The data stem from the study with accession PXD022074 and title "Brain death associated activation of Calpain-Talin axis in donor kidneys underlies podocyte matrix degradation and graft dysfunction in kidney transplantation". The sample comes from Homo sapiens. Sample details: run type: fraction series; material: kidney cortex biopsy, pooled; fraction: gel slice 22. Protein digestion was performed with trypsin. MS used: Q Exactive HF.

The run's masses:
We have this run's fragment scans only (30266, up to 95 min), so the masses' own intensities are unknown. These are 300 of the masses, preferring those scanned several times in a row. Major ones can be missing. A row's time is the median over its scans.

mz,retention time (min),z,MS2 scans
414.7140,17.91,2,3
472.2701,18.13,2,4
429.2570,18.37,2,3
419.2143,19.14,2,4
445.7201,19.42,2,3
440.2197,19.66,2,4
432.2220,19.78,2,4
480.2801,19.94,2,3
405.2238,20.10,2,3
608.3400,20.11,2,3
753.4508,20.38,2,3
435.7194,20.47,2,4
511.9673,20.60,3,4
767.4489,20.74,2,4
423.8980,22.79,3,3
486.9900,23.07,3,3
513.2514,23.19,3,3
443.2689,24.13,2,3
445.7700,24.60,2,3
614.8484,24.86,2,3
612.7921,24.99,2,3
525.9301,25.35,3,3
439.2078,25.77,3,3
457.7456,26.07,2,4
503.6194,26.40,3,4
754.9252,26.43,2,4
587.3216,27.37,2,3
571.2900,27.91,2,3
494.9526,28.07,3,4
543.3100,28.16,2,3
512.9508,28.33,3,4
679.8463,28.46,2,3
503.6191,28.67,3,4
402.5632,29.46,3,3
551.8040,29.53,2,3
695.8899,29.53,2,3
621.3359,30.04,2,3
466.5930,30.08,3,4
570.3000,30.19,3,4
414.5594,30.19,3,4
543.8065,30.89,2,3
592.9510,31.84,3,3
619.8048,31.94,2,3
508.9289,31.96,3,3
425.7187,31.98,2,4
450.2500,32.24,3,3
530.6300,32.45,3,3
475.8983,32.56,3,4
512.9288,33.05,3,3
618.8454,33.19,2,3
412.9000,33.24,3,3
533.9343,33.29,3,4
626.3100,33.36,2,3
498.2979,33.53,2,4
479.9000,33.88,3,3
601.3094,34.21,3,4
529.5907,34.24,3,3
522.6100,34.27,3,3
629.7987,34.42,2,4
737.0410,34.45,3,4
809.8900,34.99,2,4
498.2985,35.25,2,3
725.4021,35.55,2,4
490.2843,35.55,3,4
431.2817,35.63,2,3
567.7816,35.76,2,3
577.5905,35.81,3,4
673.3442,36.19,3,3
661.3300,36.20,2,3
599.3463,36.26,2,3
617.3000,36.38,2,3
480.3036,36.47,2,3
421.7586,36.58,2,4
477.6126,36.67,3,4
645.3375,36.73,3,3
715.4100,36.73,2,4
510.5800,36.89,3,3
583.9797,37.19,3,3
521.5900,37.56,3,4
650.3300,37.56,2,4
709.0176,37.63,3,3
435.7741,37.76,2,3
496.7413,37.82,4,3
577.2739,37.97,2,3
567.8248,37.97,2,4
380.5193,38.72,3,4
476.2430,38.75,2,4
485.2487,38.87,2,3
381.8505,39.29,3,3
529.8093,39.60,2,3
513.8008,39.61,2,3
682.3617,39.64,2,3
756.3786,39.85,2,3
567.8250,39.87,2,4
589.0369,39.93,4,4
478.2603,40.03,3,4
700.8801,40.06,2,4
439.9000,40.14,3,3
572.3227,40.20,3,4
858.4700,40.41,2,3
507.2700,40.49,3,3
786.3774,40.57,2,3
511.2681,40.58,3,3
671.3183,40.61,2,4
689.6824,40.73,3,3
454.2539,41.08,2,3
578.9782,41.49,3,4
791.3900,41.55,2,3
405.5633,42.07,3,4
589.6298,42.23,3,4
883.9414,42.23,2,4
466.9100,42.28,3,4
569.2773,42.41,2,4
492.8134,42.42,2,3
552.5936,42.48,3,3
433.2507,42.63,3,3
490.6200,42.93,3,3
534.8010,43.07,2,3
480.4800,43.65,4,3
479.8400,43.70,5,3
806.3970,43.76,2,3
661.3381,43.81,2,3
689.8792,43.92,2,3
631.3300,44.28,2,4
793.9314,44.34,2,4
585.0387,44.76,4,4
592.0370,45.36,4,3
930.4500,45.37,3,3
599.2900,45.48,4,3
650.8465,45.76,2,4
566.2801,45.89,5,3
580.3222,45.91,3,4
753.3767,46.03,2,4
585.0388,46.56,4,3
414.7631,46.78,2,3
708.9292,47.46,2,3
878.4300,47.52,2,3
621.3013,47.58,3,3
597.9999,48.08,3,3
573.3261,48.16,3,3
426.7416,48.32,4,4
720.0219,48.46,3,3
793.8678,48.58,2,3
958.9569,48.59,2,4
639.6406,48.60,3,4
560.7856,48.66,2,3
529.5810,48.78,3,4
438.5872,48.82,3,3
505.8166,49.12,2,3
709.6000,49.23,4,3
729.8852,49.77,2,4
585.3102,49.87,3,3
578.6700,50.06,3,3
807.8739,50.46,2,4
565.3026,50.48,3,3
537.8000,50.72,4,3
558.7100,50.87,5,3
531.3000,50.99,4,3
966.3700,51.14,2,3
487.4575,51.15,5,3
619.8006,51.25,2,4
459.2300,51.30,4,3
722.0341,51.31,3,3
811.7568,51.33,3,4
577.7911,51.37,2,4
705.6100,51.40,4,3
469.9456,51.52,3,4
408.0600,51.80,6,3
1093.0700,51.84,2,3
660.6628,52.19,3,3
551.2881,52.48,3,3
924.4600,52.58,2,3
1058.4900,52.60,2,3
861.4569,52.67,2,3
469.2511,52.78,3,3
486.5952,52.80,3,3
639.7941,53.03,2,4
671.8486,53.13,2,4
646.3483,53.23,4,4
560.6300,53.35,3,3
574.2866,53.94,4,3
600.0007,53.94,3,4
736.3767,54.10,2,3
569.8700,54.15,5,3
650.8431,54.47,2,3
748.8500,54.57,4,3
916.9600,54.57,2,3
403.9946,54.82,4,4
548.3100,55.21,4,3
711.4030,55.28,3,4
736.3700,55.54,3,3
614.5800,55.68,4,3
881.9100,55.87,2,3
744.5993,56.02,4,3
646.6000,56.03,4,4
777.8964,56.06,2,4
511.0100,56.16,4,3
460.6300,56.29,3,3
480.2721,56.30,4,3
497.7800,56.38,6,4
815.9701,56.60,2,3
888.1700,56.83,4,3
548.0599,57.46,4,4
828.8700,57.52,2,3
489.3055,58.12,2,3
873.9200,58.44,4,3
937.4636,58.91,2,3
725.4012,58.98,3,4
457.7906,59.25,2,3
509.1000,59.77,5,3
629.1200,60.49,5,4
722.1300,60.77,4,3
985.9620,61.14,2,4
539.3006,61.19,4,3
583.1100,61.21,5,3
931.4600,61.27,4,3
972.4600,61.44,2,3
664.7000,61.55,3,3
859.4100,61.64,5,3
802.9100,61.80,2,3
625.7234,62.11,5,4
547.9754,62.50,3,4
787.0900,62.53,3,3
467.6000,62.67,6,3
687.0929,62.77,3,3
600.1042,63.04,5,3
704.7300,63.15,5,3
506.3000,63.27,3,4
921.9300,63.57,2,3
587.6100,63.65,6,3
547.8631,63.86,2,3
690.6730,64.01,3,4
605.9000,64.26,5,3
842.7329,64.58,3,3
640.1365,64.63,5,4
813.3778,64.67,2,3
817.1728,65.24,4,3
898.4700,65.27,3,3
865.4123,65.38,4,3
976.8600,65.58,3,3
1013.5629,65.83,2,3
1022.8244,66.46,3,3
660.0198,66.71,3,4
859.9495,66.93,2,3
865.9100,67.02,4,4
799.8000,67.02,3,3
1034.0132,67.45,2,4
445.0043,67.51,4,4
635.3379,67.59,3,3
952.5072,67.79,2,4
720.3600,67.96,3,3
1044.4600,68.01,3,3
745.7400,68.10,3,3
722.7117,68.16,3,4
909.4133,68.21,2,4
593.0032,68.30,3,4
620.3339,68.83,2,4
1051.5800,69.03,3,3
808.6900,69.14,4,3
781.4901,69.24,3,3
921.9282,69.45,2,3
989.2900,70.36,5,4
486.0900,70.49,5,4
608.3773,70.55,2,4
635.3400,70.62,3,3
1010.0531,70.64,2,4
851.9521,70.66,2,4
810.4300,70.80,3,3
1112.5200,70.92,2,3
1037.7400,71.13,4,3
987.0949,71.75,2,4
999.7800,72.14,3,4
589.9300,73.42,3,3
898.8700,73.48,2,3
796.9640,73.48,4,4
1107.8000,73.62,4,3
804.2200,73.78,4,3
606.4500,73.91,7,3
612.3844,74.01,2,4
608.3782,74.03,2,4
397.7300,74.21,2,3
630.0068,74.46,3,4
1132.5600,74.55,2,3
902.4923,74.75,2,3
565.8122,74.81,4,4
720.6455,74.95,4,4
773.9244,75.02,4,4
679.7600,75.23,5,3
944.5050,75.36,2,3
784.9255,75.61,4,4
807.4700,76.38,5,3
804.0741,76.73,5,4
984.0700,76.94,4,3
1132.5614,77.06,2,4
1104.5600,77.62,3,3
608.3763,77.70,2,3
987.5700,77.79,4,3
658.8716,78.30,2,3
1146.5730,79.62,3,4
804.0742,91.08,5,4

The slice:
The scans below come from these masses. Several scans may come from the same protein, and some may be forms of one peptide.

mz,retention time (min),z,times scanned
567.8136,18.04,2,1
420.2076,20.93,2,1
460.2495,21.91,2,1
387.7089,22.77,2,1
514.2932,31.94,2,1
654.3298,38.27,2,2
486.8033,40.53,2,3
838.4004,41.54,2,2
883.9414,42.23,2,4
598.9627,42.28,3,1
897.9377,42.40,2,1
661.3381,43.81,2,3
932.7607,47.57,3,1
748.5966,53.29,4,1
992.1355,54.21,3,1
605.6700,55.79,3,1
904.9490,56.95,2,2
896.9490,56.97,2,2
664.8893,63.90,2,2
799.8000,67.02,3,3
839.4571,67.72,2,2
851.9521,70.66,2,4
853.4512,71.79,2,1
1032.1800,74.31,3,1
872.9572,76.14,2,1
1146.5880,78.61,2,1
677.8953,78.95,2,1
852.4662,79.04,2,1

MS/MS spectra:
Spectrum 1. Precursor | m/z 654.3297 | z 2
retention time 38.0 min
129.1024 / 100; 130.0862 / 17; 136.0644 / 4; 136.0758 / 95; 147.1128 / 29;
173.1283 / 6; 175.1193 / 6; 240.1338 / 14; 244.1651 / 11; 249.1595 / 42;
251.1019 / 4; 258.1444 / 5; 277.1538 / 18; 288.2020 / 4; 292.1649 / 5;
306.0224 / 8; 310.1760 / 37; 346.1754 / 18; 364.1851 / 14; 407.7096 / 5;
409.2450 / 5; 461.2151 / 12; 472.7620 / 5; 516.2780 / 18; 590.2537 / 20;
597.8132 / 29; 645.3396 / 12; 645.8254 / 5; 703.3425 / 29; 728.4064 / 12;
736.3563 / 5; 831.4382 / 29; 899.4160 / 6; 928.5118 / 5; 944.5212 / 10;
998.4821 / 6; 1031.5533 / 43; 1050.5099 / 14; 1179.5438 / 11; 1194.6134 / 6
Leading candidate: KES(+27.99)YSIYVYK
Reliability: low
Next best: KESYS(+27.99)IYVYK - low
These differ only in where the modification sits.
Fragment ions (first sequence):
m/z 129.1024: y1-H2O
m/z 130.0862: y1-NH3
m/z 136.0758: Imm-Y
m/z 147.1128: y1
m/z 240.1338: b2-H2O
m/z 258.1444: b2
m/z 292.1649: y2-H2O
m/z 310.1760: y2
m/z 346.1754: internal YSI-H2O
m/z 364.1851: internal YSI
m/z 409.2450: y3
m/z 736.3563: b6
m/z 899.4160: b7
m/z 998.4821: b8
m/z 1050.5099: y8

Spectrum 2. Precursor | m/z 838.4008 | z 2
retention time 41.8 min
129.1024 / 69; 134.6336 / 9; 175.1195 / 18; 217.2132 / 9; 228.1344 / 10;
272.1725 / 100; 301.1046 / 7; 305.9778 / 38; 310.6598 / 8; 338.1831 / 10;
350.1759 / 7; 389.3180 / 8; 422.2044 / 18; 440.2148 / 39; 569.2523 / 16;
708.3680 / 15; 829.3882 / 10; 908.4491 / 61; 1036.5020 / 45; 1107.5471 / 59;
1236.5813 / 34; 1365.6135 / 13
Leading candidate: (-17.03)-QAKEEAQAEIEQYR
Reliability: high
Fragment ions:
m/z 175.1195: y1
m/z 338.1831: y2
m/z 422.2044: b4-H2O
m/z 440.2148: b4
m/z 569.2523: b5
m/z 708.3680: y5
m/z 829.3882: precursor-H2O^2+
m/z 908.4491: y7
m/z 1036.5020: y8
m/z 1107.5471: y9
m/z 1236.5813: y10
m/z 1365.6135: y11

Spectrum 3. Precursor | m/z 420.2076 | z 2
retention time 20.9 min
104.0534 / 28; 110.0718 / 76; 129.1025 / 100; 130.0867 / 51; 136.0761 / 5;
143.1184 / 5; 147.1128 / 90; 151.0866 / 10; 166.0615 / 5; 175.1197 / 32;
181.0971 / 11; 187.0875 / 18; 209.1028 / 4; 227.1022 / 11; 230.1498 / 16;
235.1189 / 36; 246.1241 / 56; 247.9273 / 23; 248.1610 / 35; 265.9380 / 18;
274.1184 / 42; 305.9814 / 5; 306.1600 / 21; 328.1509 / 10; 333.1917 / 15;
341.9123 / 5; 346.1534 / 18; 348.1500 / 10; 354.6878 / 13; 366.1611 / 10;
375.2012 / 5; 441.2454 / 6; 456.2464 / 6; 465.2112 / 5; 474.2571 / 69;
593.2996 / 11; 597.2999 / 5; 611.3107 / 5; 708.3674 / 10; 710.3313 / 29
Leading candidate: MPHPETK
Reliability: fairly high
Fragment ions:
m/z 104.0534: Imm-M
m/z 110.0718: Imm-H
m/z 129.1025: y1-H2O
m/z 130.0867: y1-NH3
m/z 147.1128: y1
m/z 227.1022: internal PE
m/z 230.1498: y2-H2O
m/z 235.1189: internal PH
m/z 248.1610: y2
m/z 306.1600: y5^2+
m/z 328.1509: internal PET
m/z 348.1500: b3-H2O
m/z 354.6878: y6^2+
m/z 366.1611: b3
m/z 456.2464: y4-H2O
m/z 465.2112: internal HPET
m/z 474.2571: y4
m/z 593.2996: y5-H2O
m/z 611.3107: y5
m/z 708.3674: y6

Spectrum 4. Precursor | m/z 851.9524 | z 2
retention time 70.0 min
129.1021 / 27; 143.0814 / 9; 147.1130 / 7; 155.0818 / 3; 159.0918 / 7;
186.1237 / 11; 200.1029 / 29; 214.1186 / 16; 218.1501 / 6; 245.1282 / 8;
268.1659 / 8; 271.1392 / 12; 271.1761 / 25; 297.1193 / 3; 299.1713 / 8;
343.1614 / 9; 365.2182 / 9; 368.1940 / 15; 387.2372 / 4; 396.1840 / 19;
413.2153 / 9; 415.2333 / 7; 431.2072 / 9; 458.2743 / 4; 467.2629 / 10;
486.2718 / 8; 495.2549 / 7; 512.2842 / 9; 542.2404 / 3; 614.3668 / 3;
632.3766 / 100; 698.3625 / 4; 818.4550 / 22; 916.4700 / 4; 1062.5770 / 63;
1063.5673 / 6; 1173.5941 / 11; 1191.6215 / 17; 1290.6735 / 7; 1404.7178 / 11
Leading candidate: AAGVNVEPFWPGLFAK
Reliability: high
Fragment ions:
m/z 129.1021: y1-H2O
m/z 143.0814: b2
m/z 147.1130: y1
m/z 155.0818: internal PG
m/z 159.0918: Imm-W
m/z 186.1237: internal VN-CO
m/z 200.1029: b3
m/z 214.1186: internal VN
m/z 218.1501: y2
m/z 245.1282: internal PF
m/z 268.1659: internal PGL
m/z 271.1392: internal GVN
m/z 271.1761: a4
m/z 299.1713: b4
m/z 343.1614: internal NVE
m/z 365.2182: y3
m/z 396.1840: b5-NH3
m/z 413.2153: b5
m/z 415.2333: internal PGLF
m/z 431.2072: internal PFW
m/z 486.2718: internal PGLFA
m/z 495.2549: b6-NH3
m/z 512.2842: b6
m/z 632.3766: y6
m/z 698.3625: internal PFWPGL
m/z 818.4550: y7
m/z 1062.5770: y9
m/z 1191.6215: y10

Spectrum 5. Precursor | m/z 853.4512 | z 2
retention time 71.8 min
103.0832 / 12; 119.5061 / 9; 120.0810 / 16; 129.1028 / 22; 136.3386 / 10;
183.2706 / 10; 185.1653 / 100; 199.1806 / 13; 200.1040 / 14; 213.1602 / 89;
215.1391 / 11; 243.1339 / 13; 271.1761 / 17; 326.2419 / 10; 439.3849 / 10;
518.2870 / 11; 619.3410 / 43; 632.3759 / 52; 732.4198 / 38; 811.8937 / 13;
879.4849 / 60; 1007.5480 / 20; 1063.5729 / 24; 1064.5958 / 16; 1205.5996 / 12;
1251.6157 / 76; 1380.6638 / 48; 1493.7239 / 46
Leading candidate: VLLES(+27.99)EQFLTELTR
Reliability: fairly high
Fragment ions:
m/z 120.0810: Imm-F
m/z 185.1653: a2
m/z 213.1602: b2
m/z 215.1391: internal LT
m/z 243.1339: internal LE
m/z 326.2419: b3
m/z 518.2870: y4
m/z 619.3410: y5
m/z 732.4198: y6
m/z 879.4849: y7
m/z 1007.5480: y8
m/z 1251.6157: y10
m/z 1380.6638: y11
m/z 1493.7239: y12

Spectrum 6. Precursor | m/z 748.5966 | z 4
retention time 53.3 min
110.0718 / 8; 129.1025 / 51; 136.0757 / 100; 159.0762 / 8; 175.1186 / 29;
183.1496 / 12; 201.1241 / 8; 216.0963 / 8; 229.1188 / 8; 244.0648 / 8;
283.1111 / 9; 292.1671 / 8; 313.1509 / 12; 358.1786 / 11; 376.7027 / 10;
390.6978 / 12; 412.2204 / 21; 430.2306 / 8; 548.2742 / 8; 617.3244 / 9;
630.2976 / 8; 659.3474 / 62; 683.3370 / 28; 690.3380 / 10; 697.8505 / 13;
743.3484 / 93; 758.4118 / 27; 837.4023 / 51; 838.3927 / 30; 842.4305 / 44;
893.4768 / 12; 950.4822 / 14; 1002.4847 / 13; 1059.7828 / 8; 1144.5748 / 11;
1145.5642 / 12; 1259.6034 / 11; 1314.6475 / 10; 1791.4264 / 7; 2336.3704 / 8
Leading candidate: YKVEYPIM(+15.99)YSTDPEN(+0.98)GHIFNC(+57.02)IQR
Reliability: low
Fragment ions:
m/z 110.0718: Imm-H
m/z 136.0757: Imm-Y
m/z 175.1186: y1
m/z 201.1241: internal VE-CO
m/z 229.1188: internal VE
m/z 292.1671: b2
m/z 358.1786: internal PIM(+15.99)
m/z 390.6978: b6^2+
m/z 630.2976: y10^2+
m/z 683.3370: b5
m/z 690.3380: y5
m/z 743.3484: y12^2+
m/z 837.4023: y6
m/z 893.4768: b7
m/z 950.4822: y7
m/z 1144.5748: y9
m/z 1259.6034: y10

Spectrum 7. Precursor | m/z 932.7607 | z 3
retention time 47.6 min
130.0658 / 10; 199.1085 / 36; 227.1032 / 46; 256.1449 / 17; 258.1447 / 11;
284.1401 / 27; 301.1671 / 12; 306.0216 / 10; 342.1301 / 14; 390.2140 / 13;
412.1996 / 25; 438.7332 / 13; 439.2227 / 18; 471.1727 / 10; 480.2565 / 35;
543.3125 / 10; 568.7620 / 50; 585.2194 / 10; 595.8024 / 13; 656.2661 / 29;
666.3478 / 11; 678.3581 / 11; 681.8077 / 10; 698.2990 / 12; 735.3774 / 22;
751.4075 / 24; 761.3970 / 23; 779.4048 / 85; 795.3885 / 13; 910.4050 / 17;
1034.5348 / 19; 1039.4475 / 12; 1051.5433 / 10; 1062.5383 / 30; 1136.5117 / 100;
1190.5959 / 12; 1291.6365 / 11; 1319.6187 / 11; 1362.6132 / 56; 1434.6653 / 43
Leading candidate: RPPEPTTPWQEDPEPEDENLYEK
Reliability: high
Fragment ions:
m/z 130.0658: y2-NH3^2+
m/z 199.1085: internal PT
m/z 227.1032: internal PE
m/z 256.1449: internal PW-CO
m/z 258.1447: y2-H2O
m/z 284.1401: internal PW
m/z 342.1301: internal EDP
m/z 412.1996: internal PWQ
m/z 438.7332: b8^2+
m/z 439.2227: y3
m/z 471.1727: internal EDPE
m/z 480.2565: b4
m/z 568.7620: y9^2+
m/z 585.2194: internal PEDEN
m/z 595.8024: b10^2+
m/z 656.2661: internal PWQED
m/z 666.3478: y5
m/z 678.3581: b6
m/z 681.8077: y11^2+
m/z 698.2990: internal PEDENL
m/z 751.4075: a7
m/z 761.3970: b7-H2O
m/z 779.4048: b7
m/z 795.3885: y6
m/z 1062.5383: b9
m/z 1136.5117: y9
m/z 1190.5959: b10
m/z 1362.6132: y11
m/z 1434.6653: b12

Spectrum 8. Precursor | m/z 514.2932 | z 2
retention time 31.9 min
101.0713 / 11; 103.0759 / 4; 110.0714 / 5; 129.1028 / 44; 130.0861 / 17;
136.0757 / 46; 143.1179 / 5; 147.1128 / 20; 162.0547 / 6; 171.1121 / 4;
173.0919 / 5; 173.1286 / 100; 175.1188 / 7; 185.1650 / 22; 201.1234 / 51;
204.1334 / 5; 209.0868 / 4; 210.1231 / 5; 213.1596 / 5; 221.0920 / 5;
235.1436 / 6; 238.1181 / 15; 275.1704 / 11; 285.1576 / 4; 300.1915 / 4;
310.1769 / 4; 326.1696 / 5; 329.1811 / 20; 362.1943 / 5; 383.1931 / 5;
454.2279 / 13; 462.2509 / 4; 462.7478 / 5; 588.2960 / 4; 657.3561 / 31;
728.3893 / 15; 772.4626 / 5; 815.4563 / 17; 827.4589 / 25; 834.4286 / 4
Leading candidate: TVVAPS(+27.99)AVAGK
Reliability: fairly high
Fragment ions:
m/z 129.1028: y1-H2O
m/z 130.0861: y1-NH3
m/z 143.1179: internal VA-CO
m/z 147.1128: y1
m/z 171.1121: internal VA
m/z 173.1286: a2
m/z 201.1234: b2
m/z 204.1334: y2
m/z 275.1704: y3
m/z 300.1915: b3
m/z 329.1811: y7^2+
m/z 383.1931: internal VAPS(+27.99)
m/z 454.2279: internal PS(+27.99)AVA
m/z 657.3561: y7
m/z 728.3893: y8
m/z 827.4589: y9

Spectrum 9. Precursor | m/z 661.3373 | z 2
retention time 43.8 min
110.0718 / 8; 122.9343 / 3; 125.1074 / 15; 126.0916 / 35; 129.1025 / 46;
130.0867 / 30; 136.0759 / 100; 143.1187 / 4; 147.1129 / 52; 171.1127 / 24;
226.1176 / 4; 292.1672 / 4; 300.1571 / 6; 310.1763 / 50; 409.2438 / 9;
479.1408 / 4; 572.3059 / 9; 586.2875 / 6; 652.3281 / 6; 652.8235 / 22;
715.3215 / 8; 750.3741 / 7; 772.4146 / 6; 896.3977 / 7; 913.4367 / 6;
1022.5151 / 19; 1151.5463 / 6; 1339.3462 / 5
Leading candidate: (+42.01)-KESYSIYVYK
Reliability: fairly high
Fragment ions:
m/z 129.1025: y1-H2O
m/z 130.0867: y1-NH3
m/z 136.0759: Imm-Y
m/z 143.1187: a1
m/z 147.1129: y1
m/z 171.1127: b1
m/z 292.1672: y2-H2O
m/z 300.1571: b2
m/z 310.1763: y2
m/z 409.2438: y3
m/z 572.3059: y4
m/z 652.3281: precursor-H2O^2+
m/z 652.8235: precursor-NH3^2+
m/z 750.3741: b6
m/z 772.4146: y6
m/z 896.3977: b7-NH3
m/z 913.4367: b7
m/z 1022.5151: y8
m/z 1151.5463: y9

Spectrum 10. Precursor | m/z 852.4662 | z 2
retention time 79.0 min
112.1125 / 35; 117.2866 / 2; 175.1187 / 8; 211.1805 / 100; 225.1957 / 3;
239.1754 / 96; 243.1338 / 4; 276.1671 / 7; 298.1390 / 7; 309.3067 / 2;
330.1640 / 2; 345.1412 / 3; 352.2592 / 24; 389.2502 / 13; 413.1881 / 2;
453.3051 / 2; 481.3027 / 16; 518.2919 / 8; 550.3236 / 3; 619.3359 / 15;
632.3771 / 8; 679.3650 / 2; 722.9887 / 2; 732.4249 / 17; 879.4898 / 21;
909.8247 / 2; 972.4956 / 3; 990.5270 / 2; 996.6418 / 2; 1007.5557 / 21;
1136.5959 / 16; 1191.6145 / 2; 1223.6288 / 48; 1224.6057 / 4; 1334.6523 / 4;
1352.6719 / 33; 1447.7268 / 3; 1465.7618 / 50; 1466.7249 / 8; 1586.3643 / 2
Against scan 5, this peptide measures about 1.97 Da lighter. The peaks in common include scan 5's y4, y5, y6, y7 and y8.
Leading candidate: (+26.02)-VLLESEQFLTELTR
Reliability: medium
Fragment ions:
m/z 175.1187: y1
m/z 211.1805: a2
m/z 239.1754: b2
m/z 243.1338: internal LE
m/z 276.1671: y2
m/z 330.1640: internal LES
m/z 345.1412: internal SEQ
m/z 352.2592: b3
m/z 389.2502: y3
m/z 453.3051: a4
m/z 481.3027: b4
m/z 518.2919: y4
m/z 550.3236: b5-H2O
m/z 619.3359: y5
m/z 679.3650: b6-H2O
m/z 732.4249: y6
m/z 879.4898: y7
m/z 972.4956: b8
m/z 990.5270: y8-NH3
m/z 1007.5557: y8
m/z 1136.5959: y9
m/z 1223.6288: y10
m/z 1334.6523: y11-H2O
m/z 1352.6719: y11
m/z 1447.7268: y12-H2O
m/z 1465.7618: y12

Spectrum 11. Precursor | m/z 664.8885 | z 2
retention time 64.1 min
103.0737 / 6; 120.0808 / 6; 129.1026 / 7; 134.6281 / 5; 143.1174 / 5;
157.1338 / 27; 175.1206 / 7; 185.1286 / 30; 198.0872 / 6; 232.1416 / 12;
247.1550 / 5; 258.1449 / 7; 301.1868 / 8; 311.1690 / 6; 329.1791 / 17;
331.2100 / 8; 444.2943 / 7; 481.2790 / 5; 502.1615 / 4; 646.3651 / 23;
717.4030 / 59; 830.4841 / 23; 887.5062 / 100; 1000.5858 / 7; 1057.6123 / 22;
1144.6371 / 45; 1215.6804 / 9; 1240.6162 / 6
Leading candidate: IASGLGLAW(+15.99)IVGR
Reliability: fairly high
Fragment ions:
m/z 157.1338: a2
m/z 175.1206: y1
m/z 185.1286: b2
m/z 232.1416: y2
m/z 258.1449: internal SGL
m/z 301.1868: a4
m/z 311.1690: b4-H2O
m/z 329.1791: b4
m/z 331.2100: y3
m/z 444.2943: y4
m/z 481.2790: b6-H2O
m/z 646.3651: y5
m/z 717.4030: y6
m/z 830.4841: y7
m/z 887.5062: y8
m/z 1000.5858: y9
m/z 1057.6123: y10
m/z 1144.6371: y11
m/z 1215.6804: y12

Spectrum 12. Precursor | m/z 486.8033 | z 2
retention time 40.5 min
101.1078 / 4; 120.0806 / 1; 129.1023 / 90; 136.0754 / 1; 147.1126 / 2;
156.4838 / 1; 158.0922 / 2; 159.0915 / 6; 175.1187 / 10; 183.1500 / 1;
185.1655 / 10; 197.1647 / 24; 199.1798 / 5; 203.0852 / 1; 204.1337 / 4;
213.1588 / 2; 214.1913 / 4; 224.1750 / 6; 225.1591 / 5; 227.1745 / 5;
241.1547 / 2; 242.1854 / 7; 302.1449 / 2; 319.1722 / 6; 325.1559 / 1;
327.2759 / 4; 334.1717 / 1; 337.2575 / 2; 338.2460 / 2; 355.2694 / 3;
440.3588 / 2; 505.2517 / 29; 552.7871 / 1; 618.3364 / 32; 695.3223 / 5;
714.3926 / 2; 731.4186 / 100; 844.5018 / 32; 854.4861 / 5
Leading candidate: KILIWSGR
Reliability: high
Fragment ions:
m/z 101.1078: a1
m/z 158.0922: y1-NH3
m/z 159.0915: Imm-W
m/z 175.1187: y1
m/z 199.1798: internal IL-CO
m/z 214.1913: a2
m/z 224.1750: b2-H2O
m/z 225.1591: b2-NH3
m/z 227.1745: internal IL
m/z 242.1854: b2
m/z 302.1449: y3-NH3
m/z 319.1722: y3
m/z 327.2759: a3
m/z 337.2575: b3-H2O
m/z 338.2460: b3-NH3
m/z 355.2694: b3
m/z 505.2517: y4
m/z 618.3364: y5
m/z 714.3926: y6-NH3
m/z 731.4186: y6
m/z 844.5018: y7

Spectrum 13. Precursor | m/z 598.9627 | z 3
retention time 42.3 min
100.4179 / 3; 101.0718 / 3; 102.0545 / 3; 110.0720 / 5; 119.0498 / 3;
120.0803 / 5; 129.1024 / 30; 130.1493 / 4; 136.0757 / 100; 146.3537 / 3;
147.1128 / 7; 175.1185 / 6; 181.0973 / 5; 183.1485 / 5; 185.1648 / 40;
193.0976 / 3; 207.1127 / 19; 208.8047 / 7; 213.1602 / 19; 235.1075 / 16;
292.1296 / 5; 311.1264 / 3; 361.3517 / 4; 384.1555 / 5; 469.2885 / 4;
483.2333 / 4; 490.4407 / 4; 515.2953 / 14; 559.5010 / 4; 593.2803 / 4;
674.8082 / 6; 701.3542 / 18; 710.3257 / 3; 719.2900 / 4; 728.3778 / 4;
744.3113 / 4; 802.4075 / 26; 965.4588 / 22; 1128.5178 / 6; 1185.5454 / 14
Leading candidate: VLYAYGYYTGEPS(+27.99)KR
Reliability: fairly high
Fragment ions:
m/z 102.0545: Imm-E
m/z 136.0757: Imm-Y
m/z 175.1185: y1
m/z 185.1648: a2
m/z 207.1127: internal YA-CO
m/z 213.1602: b2
m/z 235.1075: internal YA
m/z 292.1296: internal AYG
m/z 384.1555: internal YGY
m/z 483.2333: y8^2+
m/z 515.2953: y4
m/z 593.2803: y10^2+
m/z 674.8082: y11^2+
m/z 701.3542: y6
m/z 710.3257: y12^2+
m/z 802.4075: y7
m/z 965.4588: y8
m/z 1128.5178: y9
m/z 1185.5454: y10

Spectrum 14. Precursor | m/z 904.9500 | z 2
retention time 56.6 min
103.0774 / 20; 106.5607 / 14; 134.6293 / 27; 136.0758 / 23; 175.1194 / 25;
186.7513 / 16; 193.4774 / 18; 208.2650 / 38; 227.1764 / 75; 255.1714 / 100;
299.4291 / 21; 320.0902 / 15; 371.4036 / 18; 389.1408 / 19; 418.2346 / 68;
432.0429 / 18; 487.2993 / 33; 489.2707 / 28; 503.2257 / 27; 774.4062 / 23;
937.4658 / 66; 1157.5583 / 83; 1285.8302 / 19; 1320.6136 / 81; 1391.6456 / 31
Leading candidate: (+42.01)-VLYAYGYYTGEPSKR
Reliability: fairly high
Fragment ions:
m/z 136.0758: Imm-Y
m/z 175.1194: y1
m/z 227.1764: a2
m/z 255.1714: b2
m/z 418.2346: b3
m/z 487.2993: y4
m/z 489.2707: b4
m/z 774.4062: y7
m/z 937.4658: y8
m/z 1157.5583: y10
m/z 1320.6136: y11
m/z 1391.6456: y12

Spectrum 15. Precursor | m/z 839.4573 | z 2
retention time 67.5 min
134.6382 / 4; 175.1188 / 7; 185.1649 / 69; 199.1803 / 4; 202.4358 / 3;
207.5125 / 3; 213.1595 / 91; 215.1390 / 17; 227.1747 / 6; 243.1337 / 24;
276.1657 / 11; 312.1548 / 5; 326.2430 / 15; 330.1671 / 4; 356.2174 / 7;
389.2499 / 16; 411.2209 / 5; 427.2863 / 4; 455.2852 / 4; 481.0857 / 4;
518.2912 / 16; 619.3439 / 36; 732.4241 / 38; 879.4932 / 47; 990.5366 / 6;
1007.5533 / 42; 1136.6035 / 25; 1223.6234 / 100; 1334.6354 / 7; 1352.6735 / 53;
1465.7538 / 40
Against scan 5, this peptide measures about 27.99 Da lighter. Recurring here: scan 5's b2, b3, y4, y5, y6, y7 and y8. Moved by the same mass: scan 5's y10 to 1223.6234, y11 to 1352.6735, y12 to 1465.7538.
Leading candidate: VLLESEQFLTELTR
Reliability: high
Fragment ions:
m/z 175.1188: y1
m/z 185.1649: a2
m/z 199.1803: internal LL-CO
m/z 213.1595: b2
m/z 215.1390: internal LT
m/z 227.1747: internal LL
m/z 243.1337: internal LE
m/z 276.1657: y2
m/z 312.1548: internal LES-H2O
m/z 326.2430: b3
m/z 330.1671: internal LES
m/z 356.2174: internal LLE
m/z 389.2499: y3
m/z 455.2852: b4
m/z 518.2912: y4
m/z 619.3439: y5
m/z 732.4241: y6
m/z 879.4932: y7
m/z 1007.5533: y8
m/z 1136.6035: y9
m/z 1223.6234: y10
m/z 1352.6735: y11
m/z 1465.7538: y12

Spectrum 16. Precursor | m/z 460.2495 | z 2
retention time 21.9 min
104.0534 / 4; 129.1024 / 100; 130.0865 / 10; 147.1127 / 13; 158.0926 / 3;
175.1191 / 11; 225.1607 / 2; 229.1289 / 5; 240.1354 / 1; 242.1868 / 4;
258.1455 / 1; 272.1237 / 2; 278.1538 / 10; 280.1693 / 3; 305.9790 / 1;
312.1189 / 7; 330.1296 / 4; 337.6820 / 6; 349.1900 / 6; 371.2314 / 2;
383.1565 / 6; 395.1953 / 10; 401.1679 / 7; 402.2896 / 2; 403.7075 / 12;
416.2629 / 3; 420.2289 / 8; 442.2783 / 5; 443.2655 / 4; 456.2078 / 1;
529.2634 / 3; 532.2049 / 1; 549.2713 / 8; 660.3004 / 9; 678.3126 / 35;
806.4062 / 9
Leading candidate: LKEEAAMK
Reliability: high
Fragment ions:
m/z 104.0534: Imm-M
m/z 129.1024: y1-H2O
m/z 130.0865: y1-NH3
m/z 147.1127: y1
m/z 225.1607: b2-NH3
m/z 240.1354: internal KE-H2O
m/z 242.1868: b2
m/z 258.1455: internal KE
m/z 272.1237: internal EAA
m/z 278.1538: y2
m/z 312.1189: internal EEA-H2O
m/z 330.1296: internal EEA
m/z 349.1900: y3
m/z 371.2314: b3
m/z 395.1953: y7-NH3^2+
m/z 401.1679: internal EEAA
m/z 403.7075: y7^2+
m/z 420.2289: y4
m/z 549.2713: y5
m/z 660.3004: y6-H2O
m/z 678.3126: y6
m/z 806.4062: y7

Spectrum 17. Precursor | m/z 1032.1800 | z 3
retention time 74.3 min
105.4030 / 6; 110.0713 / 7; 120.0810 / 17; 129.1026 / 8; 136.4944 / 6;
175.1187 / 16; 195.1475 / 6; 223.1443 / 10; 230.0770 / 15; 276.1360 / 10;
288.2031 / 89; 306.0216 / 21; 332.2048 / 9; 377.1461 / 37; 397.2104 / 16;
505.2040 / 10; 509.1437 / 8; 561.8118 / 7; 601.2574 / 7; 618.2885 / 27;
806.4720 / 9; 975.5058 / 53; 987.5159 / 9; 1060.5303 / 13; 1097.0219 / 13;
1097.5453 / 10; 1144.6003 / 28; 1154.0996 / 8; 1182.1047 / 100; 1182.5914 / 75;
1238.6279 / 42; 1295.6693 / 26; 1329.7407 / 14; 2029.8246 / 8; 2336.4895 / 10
Leading candidate: NDFQLIGIQ(+0.98)DGYLSLLQDSGEVREDLR
Reliability: medium
Next best: NDFQLIGIQDGYLSLLQDSGEVREDLR with an M+1 precursor - very low
A deamidated peptide is hard to tell from a heavier isotope of the unmodified one.
Fragment ions (first sequence):
m/z 120.0810: Imm-F
m/z 175.1187: y1
m/z 230.0770: b2
m/z 276.1360: internal FQ
m/z 288.2031: y2
m/z 377.1461: b3
m/z 505.2040: b4
m/z 601.2574: b5-NH3
m/z 618.2885: b5
m/z 975.5058: y17^2+
m/z 1060.5303: y9
m/z 1097.5453: y19^2+
m/z 1182.5914: y21^2+
m/z 1295.6693: y23^2+

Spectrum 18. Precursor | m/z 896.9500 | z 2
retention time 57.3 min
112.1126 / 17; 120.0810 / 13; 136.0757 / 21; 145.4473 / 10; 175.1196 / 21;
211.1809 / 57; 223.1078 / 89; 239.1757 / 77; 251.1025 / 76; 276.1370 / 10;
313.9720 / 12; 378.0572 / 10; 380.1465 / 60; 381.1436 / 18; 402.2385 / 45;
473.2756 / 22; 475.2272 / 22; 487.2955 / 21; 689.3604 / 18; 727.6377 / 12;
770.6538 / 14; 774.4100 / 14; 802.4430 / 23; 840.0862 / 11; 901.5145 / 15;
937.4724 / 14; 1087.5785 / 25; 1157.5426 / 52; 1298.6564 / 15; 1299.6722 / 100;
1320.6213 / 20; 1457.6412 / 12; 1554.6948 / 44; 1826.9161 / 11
Compared with scan 14, the neutral mass is about 16.00 Da lighter. The peaks in common include scan 14's y1, y4, y7, y8 and y11. Shifted by that mass: that scan's b2 to 239.1757, b3 to 402.2385, b4 to 473.2756.
Leading candidate: (+26.02)-VLYAYGYYTGEPSKR
Reliability: fairly high
Fragment ions:
m/z 136.0757: Imm-Y
m/z 175.1196: y1
m/z 211.1809: a2
m/z 239.1757: b2
m/z 402.2385: b3
m/z 473.2756: b4
m/z 487.2955: y4
m/z 774.4100: y7
m/z 937.4724: y8
m/z 1320.6213: y11

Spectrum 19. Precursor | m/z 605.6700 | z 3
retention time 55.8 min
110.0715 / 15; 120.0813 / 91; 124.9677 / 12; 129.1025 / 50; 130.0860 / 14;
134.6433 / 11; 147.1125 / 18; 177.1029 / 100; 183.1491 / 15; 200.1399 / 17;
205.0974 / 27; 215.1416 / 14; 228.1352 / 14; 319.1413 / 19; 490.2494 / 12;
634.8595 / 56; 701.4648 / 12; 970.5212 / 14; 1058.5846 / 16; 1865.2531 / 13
Leading candidate: GFNLNPLNQDELKALK with an M+1 precursor
Reliability: fairly high
Fragment ions:
m/z 120.0813: Imm-F
m/z 129.1025: y1-H2O
m/z 130.0860: y1-NH3
m/z 147.1125: y1
m/z 177.1029: a2
m/z 200.1399: internal KA
m/z 205.0974: b2
m/z 228.1352: internal NL
m/z 319.1413: b3
m/z 634.8595: y11^2+
m/z 701.4648: y6
m/z 1058.5846: y9

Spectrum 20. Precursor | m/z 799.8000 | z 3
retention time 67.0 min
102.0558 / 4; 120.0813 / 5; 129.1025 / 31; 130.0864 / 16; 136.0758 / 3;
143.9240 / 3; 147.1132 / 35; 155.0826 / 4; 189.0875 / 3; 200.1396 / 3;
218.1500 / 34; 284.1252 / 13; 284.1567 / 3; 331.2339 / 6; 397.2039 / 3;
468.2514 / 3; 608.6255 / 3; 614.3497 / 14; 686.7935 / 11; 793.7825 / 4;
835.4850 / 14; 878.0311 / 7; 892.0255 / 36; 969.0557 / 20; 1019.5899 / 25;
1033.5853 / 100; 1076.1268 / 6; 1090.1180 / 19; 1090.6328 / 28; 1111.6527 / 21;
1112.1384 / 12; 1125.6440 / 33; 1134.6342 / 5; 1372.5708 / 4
Leading candidate: STITSREIQTAVRLLLPGELAK with an M+1 precursor
Reliability: fairly high
Fragment ions:
m/z 102.0558: Imm-E
m/z 129.1025: y1-H2O
m/z 130.0864: y1-NH3
m/z 147.1132: y1
m/z 155.0826: internal PG
m/z 189.0875: b2
m/z 200.1396: y2-H2O
m/z 218.1500: y2
m/z 284.1252: internal PGE
m/z 284.1567: b3-H2O
m/z 331.2339: y3
m/z 614.3497: y6
m/z 793.7825: precursor-NH3^3+
m/z 835.4850: b15^2+
m/z 892.0255: b16^2+
m/z 969.0557: b18^2+
m/z 1033.5853: b19^2+
m/z 1090.1180: b20^2+
m/z 1125.6440: b21^2+

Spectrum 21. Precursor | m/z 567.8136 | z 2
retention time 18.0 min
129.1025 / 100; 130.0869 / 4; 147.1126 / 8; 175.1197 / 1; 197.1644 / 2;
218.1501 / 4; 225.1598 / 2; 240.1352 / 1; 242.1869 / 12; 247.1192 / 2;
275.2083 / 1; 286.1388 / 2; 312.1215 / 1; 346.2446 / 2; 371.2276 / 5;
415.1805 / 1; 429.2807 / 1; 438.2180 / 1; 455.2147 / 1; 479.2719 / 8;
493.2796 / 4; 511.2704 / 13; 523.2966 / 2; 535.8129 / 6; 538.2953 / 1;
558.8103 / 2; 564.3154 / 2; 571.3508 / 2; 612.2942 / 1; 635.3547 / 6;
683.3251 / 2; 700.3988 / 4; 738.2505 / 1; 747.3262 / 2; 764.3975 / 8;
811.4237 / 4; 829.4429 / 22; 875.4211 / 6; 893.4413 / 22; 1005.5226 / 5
Relative to scan 16, this peptide measures about 215.13 Da heavier. The peaks in common include that scan's b2, b3 and y1. Moved by the same mass: that scan's y2 to 493.2796 (y4 here), y3 to 564.3154 (y5 here), y4 to 635.3547 (y6 here), y5 to 764.3975 (y7 here), y6 to 893.4413 (y8 here).
Leading candidate: LKEEAAM(+15.99)KAK
Reliability: high
Fragment ions:
m/z 129.1025: y1-H2O
m/z 130.0869: y1-NH3
m/z 147.1126: y1
m/z 218.1501: y2
m/z 225.1598: b2-NH3
m/z 242.1869: b2
m/z 346.2446: y3
m/z 371.2276: b3
m/z 429.2807: y4-CH4SO
m/z 438.2180: y8-H2O^2+
m/z 479.2719: y9-CH4SO^2+
m/z 493.2796: y4
m/z 511.2704: y9^2+
m/z 535.8129: precursor-CH4SO^2+
m/z 558.8103: precursor-H2O^2+
m/z 564.3154: y5
m/z 635.3547: y6
m/z 700.3988: y7-CH4SO
m/z 764.3975: y7
m/z 829.4429: y8-CH4SO
m/z 875.4211: y8-H2O
m/z 893.4413: y8

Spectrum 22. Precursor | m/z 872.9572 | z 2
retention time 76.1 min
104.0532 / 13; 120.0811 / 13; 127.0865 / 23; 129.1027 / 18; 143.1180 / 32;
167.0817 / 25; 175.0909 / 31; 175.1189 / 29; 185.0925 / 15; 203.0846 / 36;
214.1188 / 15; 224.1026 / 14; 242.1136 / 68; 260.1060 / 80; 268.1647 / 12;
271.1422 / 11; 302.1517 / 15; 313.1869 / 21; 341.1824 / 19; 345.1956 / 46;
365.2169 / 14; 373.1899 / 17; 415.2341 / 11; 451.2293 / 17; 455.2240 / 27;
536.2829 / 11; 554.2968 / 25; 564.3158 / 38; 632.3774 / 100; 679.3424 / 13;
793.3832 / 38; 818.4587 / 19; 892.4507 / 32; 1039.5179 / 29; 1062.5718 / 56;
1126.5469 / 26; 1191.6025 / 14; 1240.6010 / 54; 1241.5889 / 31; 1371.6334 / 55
Relative to scan 4, this peptide measures about 42.01 Da heavier. The peaks in common include scan 4's y3, y6, y7, y9 and y10. Moved by the same mass: that scan's b2 to 185.0925, b3 to 242.1136, b4 to 341.1824, b5 to 455.2240, b6 to 554.2968.
Leading candidate: (+42.01)-AAGVNVEPFWPGLFAK
Reliability: fairly high
Fragment ions:
m/z 120.0811: Imm-F
m/z 129.1027: y1-H2O
m/z 167.0817: b2-H2O
m/z 185.0925: b2
m/z 214.1188: a3
m/z 224.1026: b3-H2O
m/z 242.1136: b3
m/z 268.1647: internal PGL
m/z 271.1422: internal GVN
m/z 313.1869: a4
m/z 341.1824: b4
m/z 365.2169: y3
m/z 415.2341: internal PGLF
m/z 455.2240: b5
m/z 536.2829: b6-H2O
m/z 554.2968: b6
m/z 632.3774: y6
m/z 818.4587: y7
m/z 1062.5718: y9
m/z 1191.6025: y10

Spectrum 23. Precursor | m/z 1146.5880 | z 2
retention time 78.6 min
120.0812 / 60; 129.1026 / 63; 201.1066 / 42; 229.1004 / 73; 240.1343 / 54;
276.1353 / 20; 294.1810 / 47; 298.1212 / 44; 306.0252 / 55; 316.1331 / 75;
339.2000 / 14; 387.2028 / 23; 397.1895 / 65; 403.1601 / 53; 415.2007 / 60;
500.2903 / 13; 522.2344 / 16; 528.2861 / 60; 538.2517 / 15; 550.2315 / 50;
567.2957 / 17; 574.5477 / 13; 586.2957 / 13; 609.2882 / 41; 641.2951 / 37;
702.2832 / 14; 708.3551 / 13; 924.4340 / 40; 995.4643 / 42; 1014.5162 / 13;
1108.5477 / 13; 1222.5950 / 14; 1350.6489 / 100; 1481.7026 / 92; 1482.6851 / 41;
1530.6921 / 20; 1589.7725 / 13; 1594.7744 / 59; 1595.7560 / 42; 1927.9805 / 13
Leading candidate: LGIPMSVLMGANIASEVADEKF
Reliability: high
Fragment ions:
m/z 120.0812: Imm-F
m/z 294.1810: y2
m/z 298.1212: internal PMS-H2O
m/z 316.1331: internal PMS
m/z 415.2007: internal PMSV
m/z 528.2861: internal PMSVL
m/z 538.2517: y4
m/z 609.2882: y5
m/z 708.3551: y6
m/z 924.4340: y8
m/z 995.4643: y9
m/z 1108.5477: y10
m/z 1222.5950: y11
m/z 1350.6489: y13
m/z 1481.7026: y14
m/z 1594.7744: y15

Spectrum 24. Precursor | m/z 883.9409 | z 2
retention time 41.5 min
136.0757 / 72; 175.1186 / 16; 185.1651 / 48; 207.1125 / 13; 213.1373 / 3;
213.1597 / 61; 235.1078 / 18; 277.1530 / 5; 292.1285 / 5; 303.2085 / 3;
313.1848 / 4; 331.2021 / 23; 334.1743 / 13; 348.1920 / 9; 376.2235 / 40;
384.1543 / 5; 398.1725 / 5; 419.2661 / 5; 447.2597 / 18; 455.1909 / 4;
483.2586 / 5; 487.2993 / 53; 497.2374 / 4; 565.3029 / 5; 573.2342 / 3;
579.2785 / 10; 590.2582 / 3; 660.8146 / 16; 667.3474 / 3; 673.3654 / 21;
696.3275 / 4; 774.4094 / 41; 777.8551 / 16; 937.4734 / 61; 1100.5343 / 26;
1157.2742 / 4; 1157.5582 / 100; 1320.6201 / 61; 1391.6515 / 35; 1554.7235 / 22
Against scan 18, the neutral mass is about 26.02 Da lighter. The peaks in common include that scan's y1, y4, y7, y8 and y11. Moved by the same mass: that scan's b2 to 213.1597, b3 to 376.2235, b4 to 447.2597.
Leading candidate: VLYAYGYYTGEPSKR
Reliability: high
Fragment ions:
m/z 136.0757: Imm-Y
m/z 175.1186: y1
m/z 185.1651: a2
m/z 207.1125: internal YA-CO
m/z 213.1597: b2
m/z 235.1078: internal YA
m/z 277.1530: internal LY
m/z 292.1285: internal AYG
m/z 313.1848: internal PSK
m/z 348.1920: internal LYA
m/z 376.2235: b3
m/z 384.1543: internal YGY
m/z 398.1725: internal YAY
m/z 419.2661: a4
m/z 447.2597: b4
m/z 455.1909: internal YAYG
m/z 487.2993: y4
m/z 579.2785: y10^2+
m/z 660.8146: y11^2+
m/z 667.3474: b6
m/z 673.3654: y6
m/z 696.3275: y12^2+
m/z 774.4094: y7
m/z 777.8551: y13^2+
m/z 937.4734: y8
m/z 1100.5343: y9
m/z 1157.5582: y10
m/z 1320.6201: y11
m/z 1391.6515: y12
m/z 1554.7235: y13

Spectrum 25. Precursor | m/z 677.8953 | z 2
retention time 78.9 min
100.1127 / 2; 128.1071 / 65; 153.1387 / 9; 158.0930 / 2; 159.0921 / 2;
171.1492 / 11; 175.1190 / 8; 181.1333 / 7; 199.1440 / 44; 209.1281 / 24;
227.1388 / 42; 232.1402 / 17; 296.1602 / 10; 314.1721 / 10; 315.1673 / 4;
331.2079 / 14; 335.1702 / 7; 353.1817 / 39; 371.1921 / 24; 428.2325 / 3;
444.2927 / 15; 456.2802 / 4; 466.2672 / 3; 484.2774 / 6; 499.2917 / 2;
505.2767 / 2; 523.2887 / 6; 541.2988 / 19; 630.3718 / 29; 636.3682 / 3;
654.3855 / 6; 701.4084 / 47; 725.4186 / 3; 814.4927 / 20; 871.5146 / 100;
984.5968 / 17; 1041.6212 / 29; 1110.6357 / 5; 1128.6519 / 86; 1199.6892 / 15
Relative to scan 11, this peptide measures about 26.01 Da heavier. Shared peaks include scan 11's y1, y2, y3 and y4.
Leading candidate: (+42.01)-IASGLGLAWIVGR
Reliability: medium
Fragment ions:
m/z 128.1071: a1
m/z 158.0930: y1-NH3
m/z 159.0921: Imm-W
m/z 175.1190: y1
m/z 199.1440: a2
m/z 209.1281: b2-H2O
m/z 227.1388: b2
m/z 232.1402: y2
m/z 296.1602: b3-H2O
m/z 314.1721: b3
m/z 315.1673: internal SGLG
m/z 331.2079: y3
m/z 353.1817: b4-H2O
m/z 371.1921: b4
m/z 428.2325: internal GLAW
m/z 444.2927: y4
m/z 456.2802: a5
m/z 466.2672: b5-H2O
m/z 484.2774: b5
m/z 523.2887: b6-H2O
m/z 541.2988: b6
m/z 630.3718: y5
m/z 636.3682: b7-H2O
m/z 654.3855: b7
m/z 701.4084: y6
m/z 725.4186: b8
m/z 814.4927: y7
m/z 871.5146: y8
m/z 984.5968: y9
m/z 1041.6212: y10
m/z 1110.6357: y11-H2O
m/z 1128.6519: y11
m/z 1199.6892: y12

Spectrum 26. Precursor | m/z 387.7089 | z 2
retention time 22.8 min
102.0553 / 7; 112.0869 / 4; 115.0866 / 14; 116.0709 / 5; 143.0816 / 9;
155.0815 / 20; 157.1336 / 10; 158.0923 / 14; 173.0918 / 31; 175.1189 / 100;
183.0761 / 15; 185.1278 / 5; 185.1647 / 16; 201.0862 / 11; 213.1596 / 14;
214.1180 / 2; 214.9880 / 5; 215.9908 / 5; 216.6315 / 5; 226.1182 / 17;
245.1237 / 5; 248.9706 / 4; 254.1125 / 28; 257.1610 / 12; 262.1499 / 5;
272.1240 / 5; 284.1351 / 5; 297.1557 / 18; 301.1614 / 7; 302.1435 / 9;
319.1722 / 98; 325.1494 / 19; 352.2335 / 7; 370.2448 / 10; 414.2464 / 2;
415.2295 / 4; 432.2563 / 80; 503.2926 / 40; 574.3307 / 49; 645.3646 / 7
Leading candidate: EAAALGSR
Reliability: high
Fragment ions:
m/z 102.0553: a1
m/z 112.0869: Imm-R-NH3
m/z 115.0866: internal AA-CO
m/z 143.0816: internal AA
m/z 157.1336: internal AL-CO
m/z 158.0923: y1-NH3
m/z 173.0918: a2
m/z 175.1189: y1
m/z 183.0761: b2-H2O
m/z 185.1278: internal AL
m/z 201.0862: b2
m/z 214.1180: internal AAA
m/z 216.6315: y4^2+
m/z 245.1237: y2-NH3
m/z 254.1125: b3-H2O
m/z 262.1499: y2
m/z 272.1240: b3
m/z 301.1614: y3-H2O
m/z 302.1435: y3-NH3
m/z 319.1722: y3
m/z 325.1494: b4-H2O
m/z 414.2464: y4-H2O
m/z 415.2295: y4-NH3
m/z 432.2563: y4
m/z 503.2926: y5
m/z 574.3307: y6
m/z 645.3646: y7

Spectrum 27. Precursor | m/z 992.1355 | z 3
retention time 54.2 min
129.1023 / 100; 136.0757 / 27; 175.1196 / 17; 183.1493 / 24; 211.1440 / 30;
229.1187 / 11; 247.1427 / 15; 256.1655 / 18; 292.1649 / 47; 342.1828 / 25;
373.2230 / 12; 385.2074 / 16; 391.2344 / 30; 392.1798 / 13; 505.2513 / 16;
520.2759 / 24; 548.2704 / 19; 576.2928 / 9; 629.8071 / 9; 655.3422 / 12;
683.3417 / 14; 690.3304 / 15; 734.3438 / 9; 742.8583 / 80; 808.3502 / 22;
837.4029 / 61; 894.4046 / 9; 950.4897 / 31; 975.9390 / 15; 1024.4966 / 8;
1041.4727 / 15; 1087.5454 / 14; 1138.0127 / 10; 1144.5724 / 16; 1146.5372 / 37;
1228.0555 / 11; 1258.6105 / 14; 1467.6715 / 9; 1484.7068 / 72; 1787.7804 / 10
Leading candidate: YKVEYPIMYSTDPENGHIFNC(+57.02)IQR
Reliability: high
Fragment ions:
m/z 136.0757: Imm-Y
m/z 175.1196: y1
m/z 183.1493: internal PI-CO
m/z 211.1440: internal PI
m/z 229.1187: internal VE
m/z 292.1649: b2
m/z 342.1828: internal PIM
m/z 373.2230: b3-H2O
m/z 391.2344: b3
m/z 392.1798: internal VEY
m/z 505.2513: internal YPIM
m/z 520.2759: b4
m/z 576.2928: y4
m/z 629.8071: y10^2+
m/z 655.3422: a5
m/z 683.3417: b5
m/z 690.3304: y5
m/z 734.3438: y12-NH3^2+
m/z 742.8583: y12^2+
m/z 837.4029: y6
m/z 894.4046: y15^2+
m/z 950.4897: y7
m/z 975.9390: y16^2+
m/z 1041.4727: y17^2+
m/z 1087.5454: y8
m/z 1138.0127: y19-NH3^2+
m/z 1144.5724: y9
m/z 1146.5372: y19^2+
m/z 1228.0555: y20^2+
m/z 1258.6105: y10
m/z 1467.6715: y12-NH3
m/z 1484.7068: y12

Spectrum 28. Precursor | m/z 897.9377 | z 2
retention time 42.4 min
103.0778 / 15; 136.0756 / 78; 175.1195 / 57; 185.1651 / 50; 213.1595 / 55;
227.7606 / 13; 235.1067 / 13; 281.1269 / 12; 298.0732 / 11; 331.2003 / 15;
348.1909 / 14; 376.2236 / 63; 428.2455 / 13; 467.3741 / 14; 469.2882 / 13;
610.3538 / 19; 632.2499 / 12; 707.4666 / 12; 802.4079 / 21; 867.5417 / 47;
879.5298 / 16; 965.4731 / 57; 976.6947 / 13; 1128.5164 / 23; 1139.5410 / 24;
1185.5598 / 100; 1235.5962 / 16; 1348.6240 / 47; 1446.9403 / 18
Leading candidate: VLYAYGYYTGEPS(+27.99)KR
Reliability: low
Next best: VLYAYGYYT(+27.99)GEPSKR - very low; VLYAYGYYTGEPSK(+27.99)R - very low
These differ only in where the modification sits.
Fragment ions (first sequence):
m/z 136.0756: Imm-Y
m/z 175.1195: y1
m/z 185.1651: a2
m/z 213.1595: b2
m/z 235.1067: internal YA
m/z 348.1909: internal LYA
m/z 376.2236: b3
m/z 802.4079: y7
m/z 965.4731: y8
m/z 1185.5598: y10
m/z 1348.6240: y11

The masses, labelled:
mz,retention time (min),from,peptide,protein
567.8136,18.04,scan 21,LKEEAAM(+15.99)KAK,FAM162A
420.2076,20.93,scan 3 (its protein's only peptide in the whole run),MPHPETK,PDRG1 (or a close relative) (rests on one peptide)
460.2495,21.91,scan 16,LKEEAAMK,FAM162A
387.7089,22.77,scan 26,EAAALGSR,ATP6V1G1
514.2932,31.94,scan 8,TVVAPS(+27.99)AVAGK,NDUFB11
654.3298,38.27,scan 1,KES(+27.99)YSIYVYK (site uncertain),H2BC17 (or a close relative)
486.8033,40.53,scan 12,KILIWSGR,FAM162A
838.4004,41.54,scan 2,(-17.03)-QAKEEAQAEIEQYR,ATP6V1G1
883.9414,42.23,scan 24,VLYAYGYYTGEPSKR,MGST3
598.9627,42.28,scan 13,VLYAYGYYTGEPS(+27.99)KR,MGST3
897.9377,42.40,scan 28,VLYAYGYYTGEPS(+27.99)KR (site uncertain),MGST3
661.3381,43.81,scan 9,(+42.01)-KESYSIYVYK,H2BC17 (or a close relative)
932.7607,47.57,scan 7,RPPEPTTPWQEDPEPEDENLYEK,NDUFB11
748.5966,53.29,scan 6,YKVEYPIM(+15.99)YSTDPEN(+0.98)GHIFNC(+57.02)IQR (only a guess),"MGST3, if the peptide is right"
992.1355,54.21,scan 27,YKVEYPIMYSTDPENGHIFNC(+57.02)IQR,MGST3
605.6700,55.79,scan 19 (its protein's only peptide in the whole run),GFNLNPLNQDELKALK with an M+1 precursor,PDRG1 (rests on one peptide)
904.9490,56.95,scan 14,(+42.01)-VLYAYGYYTGEPSKR,MGST3
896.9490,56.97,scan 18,(+26.02)-VLYAYGYYTGEPSKR,MGST3
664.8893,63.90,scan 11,IASGLGLAW(+15.99)IVGR,MGST3
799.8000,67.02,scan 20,STITSREIQTAVRLLLPGELAK with an M+1 precursor,-
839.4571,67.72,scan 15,VLLESEQFLTELTR,SRP14
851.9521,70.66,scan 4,AAGVNVEPFWPGLFAK,RPLP1
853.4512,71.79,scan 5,VLLES(+27.99)EQFLTELTR,SRP14
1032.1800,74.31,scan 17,NDFQLIGIQ(+0.98)DGYLSLLQDSGEVREDLR (uncertain),EIF5A
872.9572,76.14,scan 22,(+42.01)-AAGVNVEPFWPGLFAK,RPLP1
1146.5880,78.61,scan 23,LGIPMSVLMGANIASEVADEKF,GPD1
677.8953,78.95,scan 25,(+42.01)-IASGLGLAWIVGR (uncertain),"MGST3, if the peptide is right"
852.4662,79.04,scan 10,(+26.02)-VLLESEQFLTELTR (uncertain),"SRP14, if the peptide is right"

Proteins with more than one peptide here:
- Scans 2 and 26: 2 peptides of V-type proton ATPase subunit G 1 (ATP6V1G1, O75348). These scans cover residues 35-48 and 59-66 of its 118 residues.
- Scans 3 and 19: 2 peptides of p53 and DNA damage-regulated protein 1 (PDRG1, Q9NUG6). These scans cover residues 68-74 and 113-128 of its 133 residues. 1 of the peptides could also come from a close relative.
- Scans 7 and 8: 2 peptides of NADH dehydrogenase [ubiquinone] 1 beta subcomplex subunit 11, mitochondrial (NDUFB11, Q9NX14). These scans cover residues 36-69 of its 153 residues.
- Scans 11, 13, 14, 18, 24, 27 and 28: 3 peptides of Glutathione S-transferase 3, mitochondrial (MGST3, O14880). These scans cover residues 36-59 and 85-112 of its 152 residues. Scans 6 and 25 may belong here too.
- Scans 12, 16 and 21: 3 peptides of Protein FAM162A (FAM162A, Q96A26). These scans cover residues 69-76 and 143-152 of its 154 residues.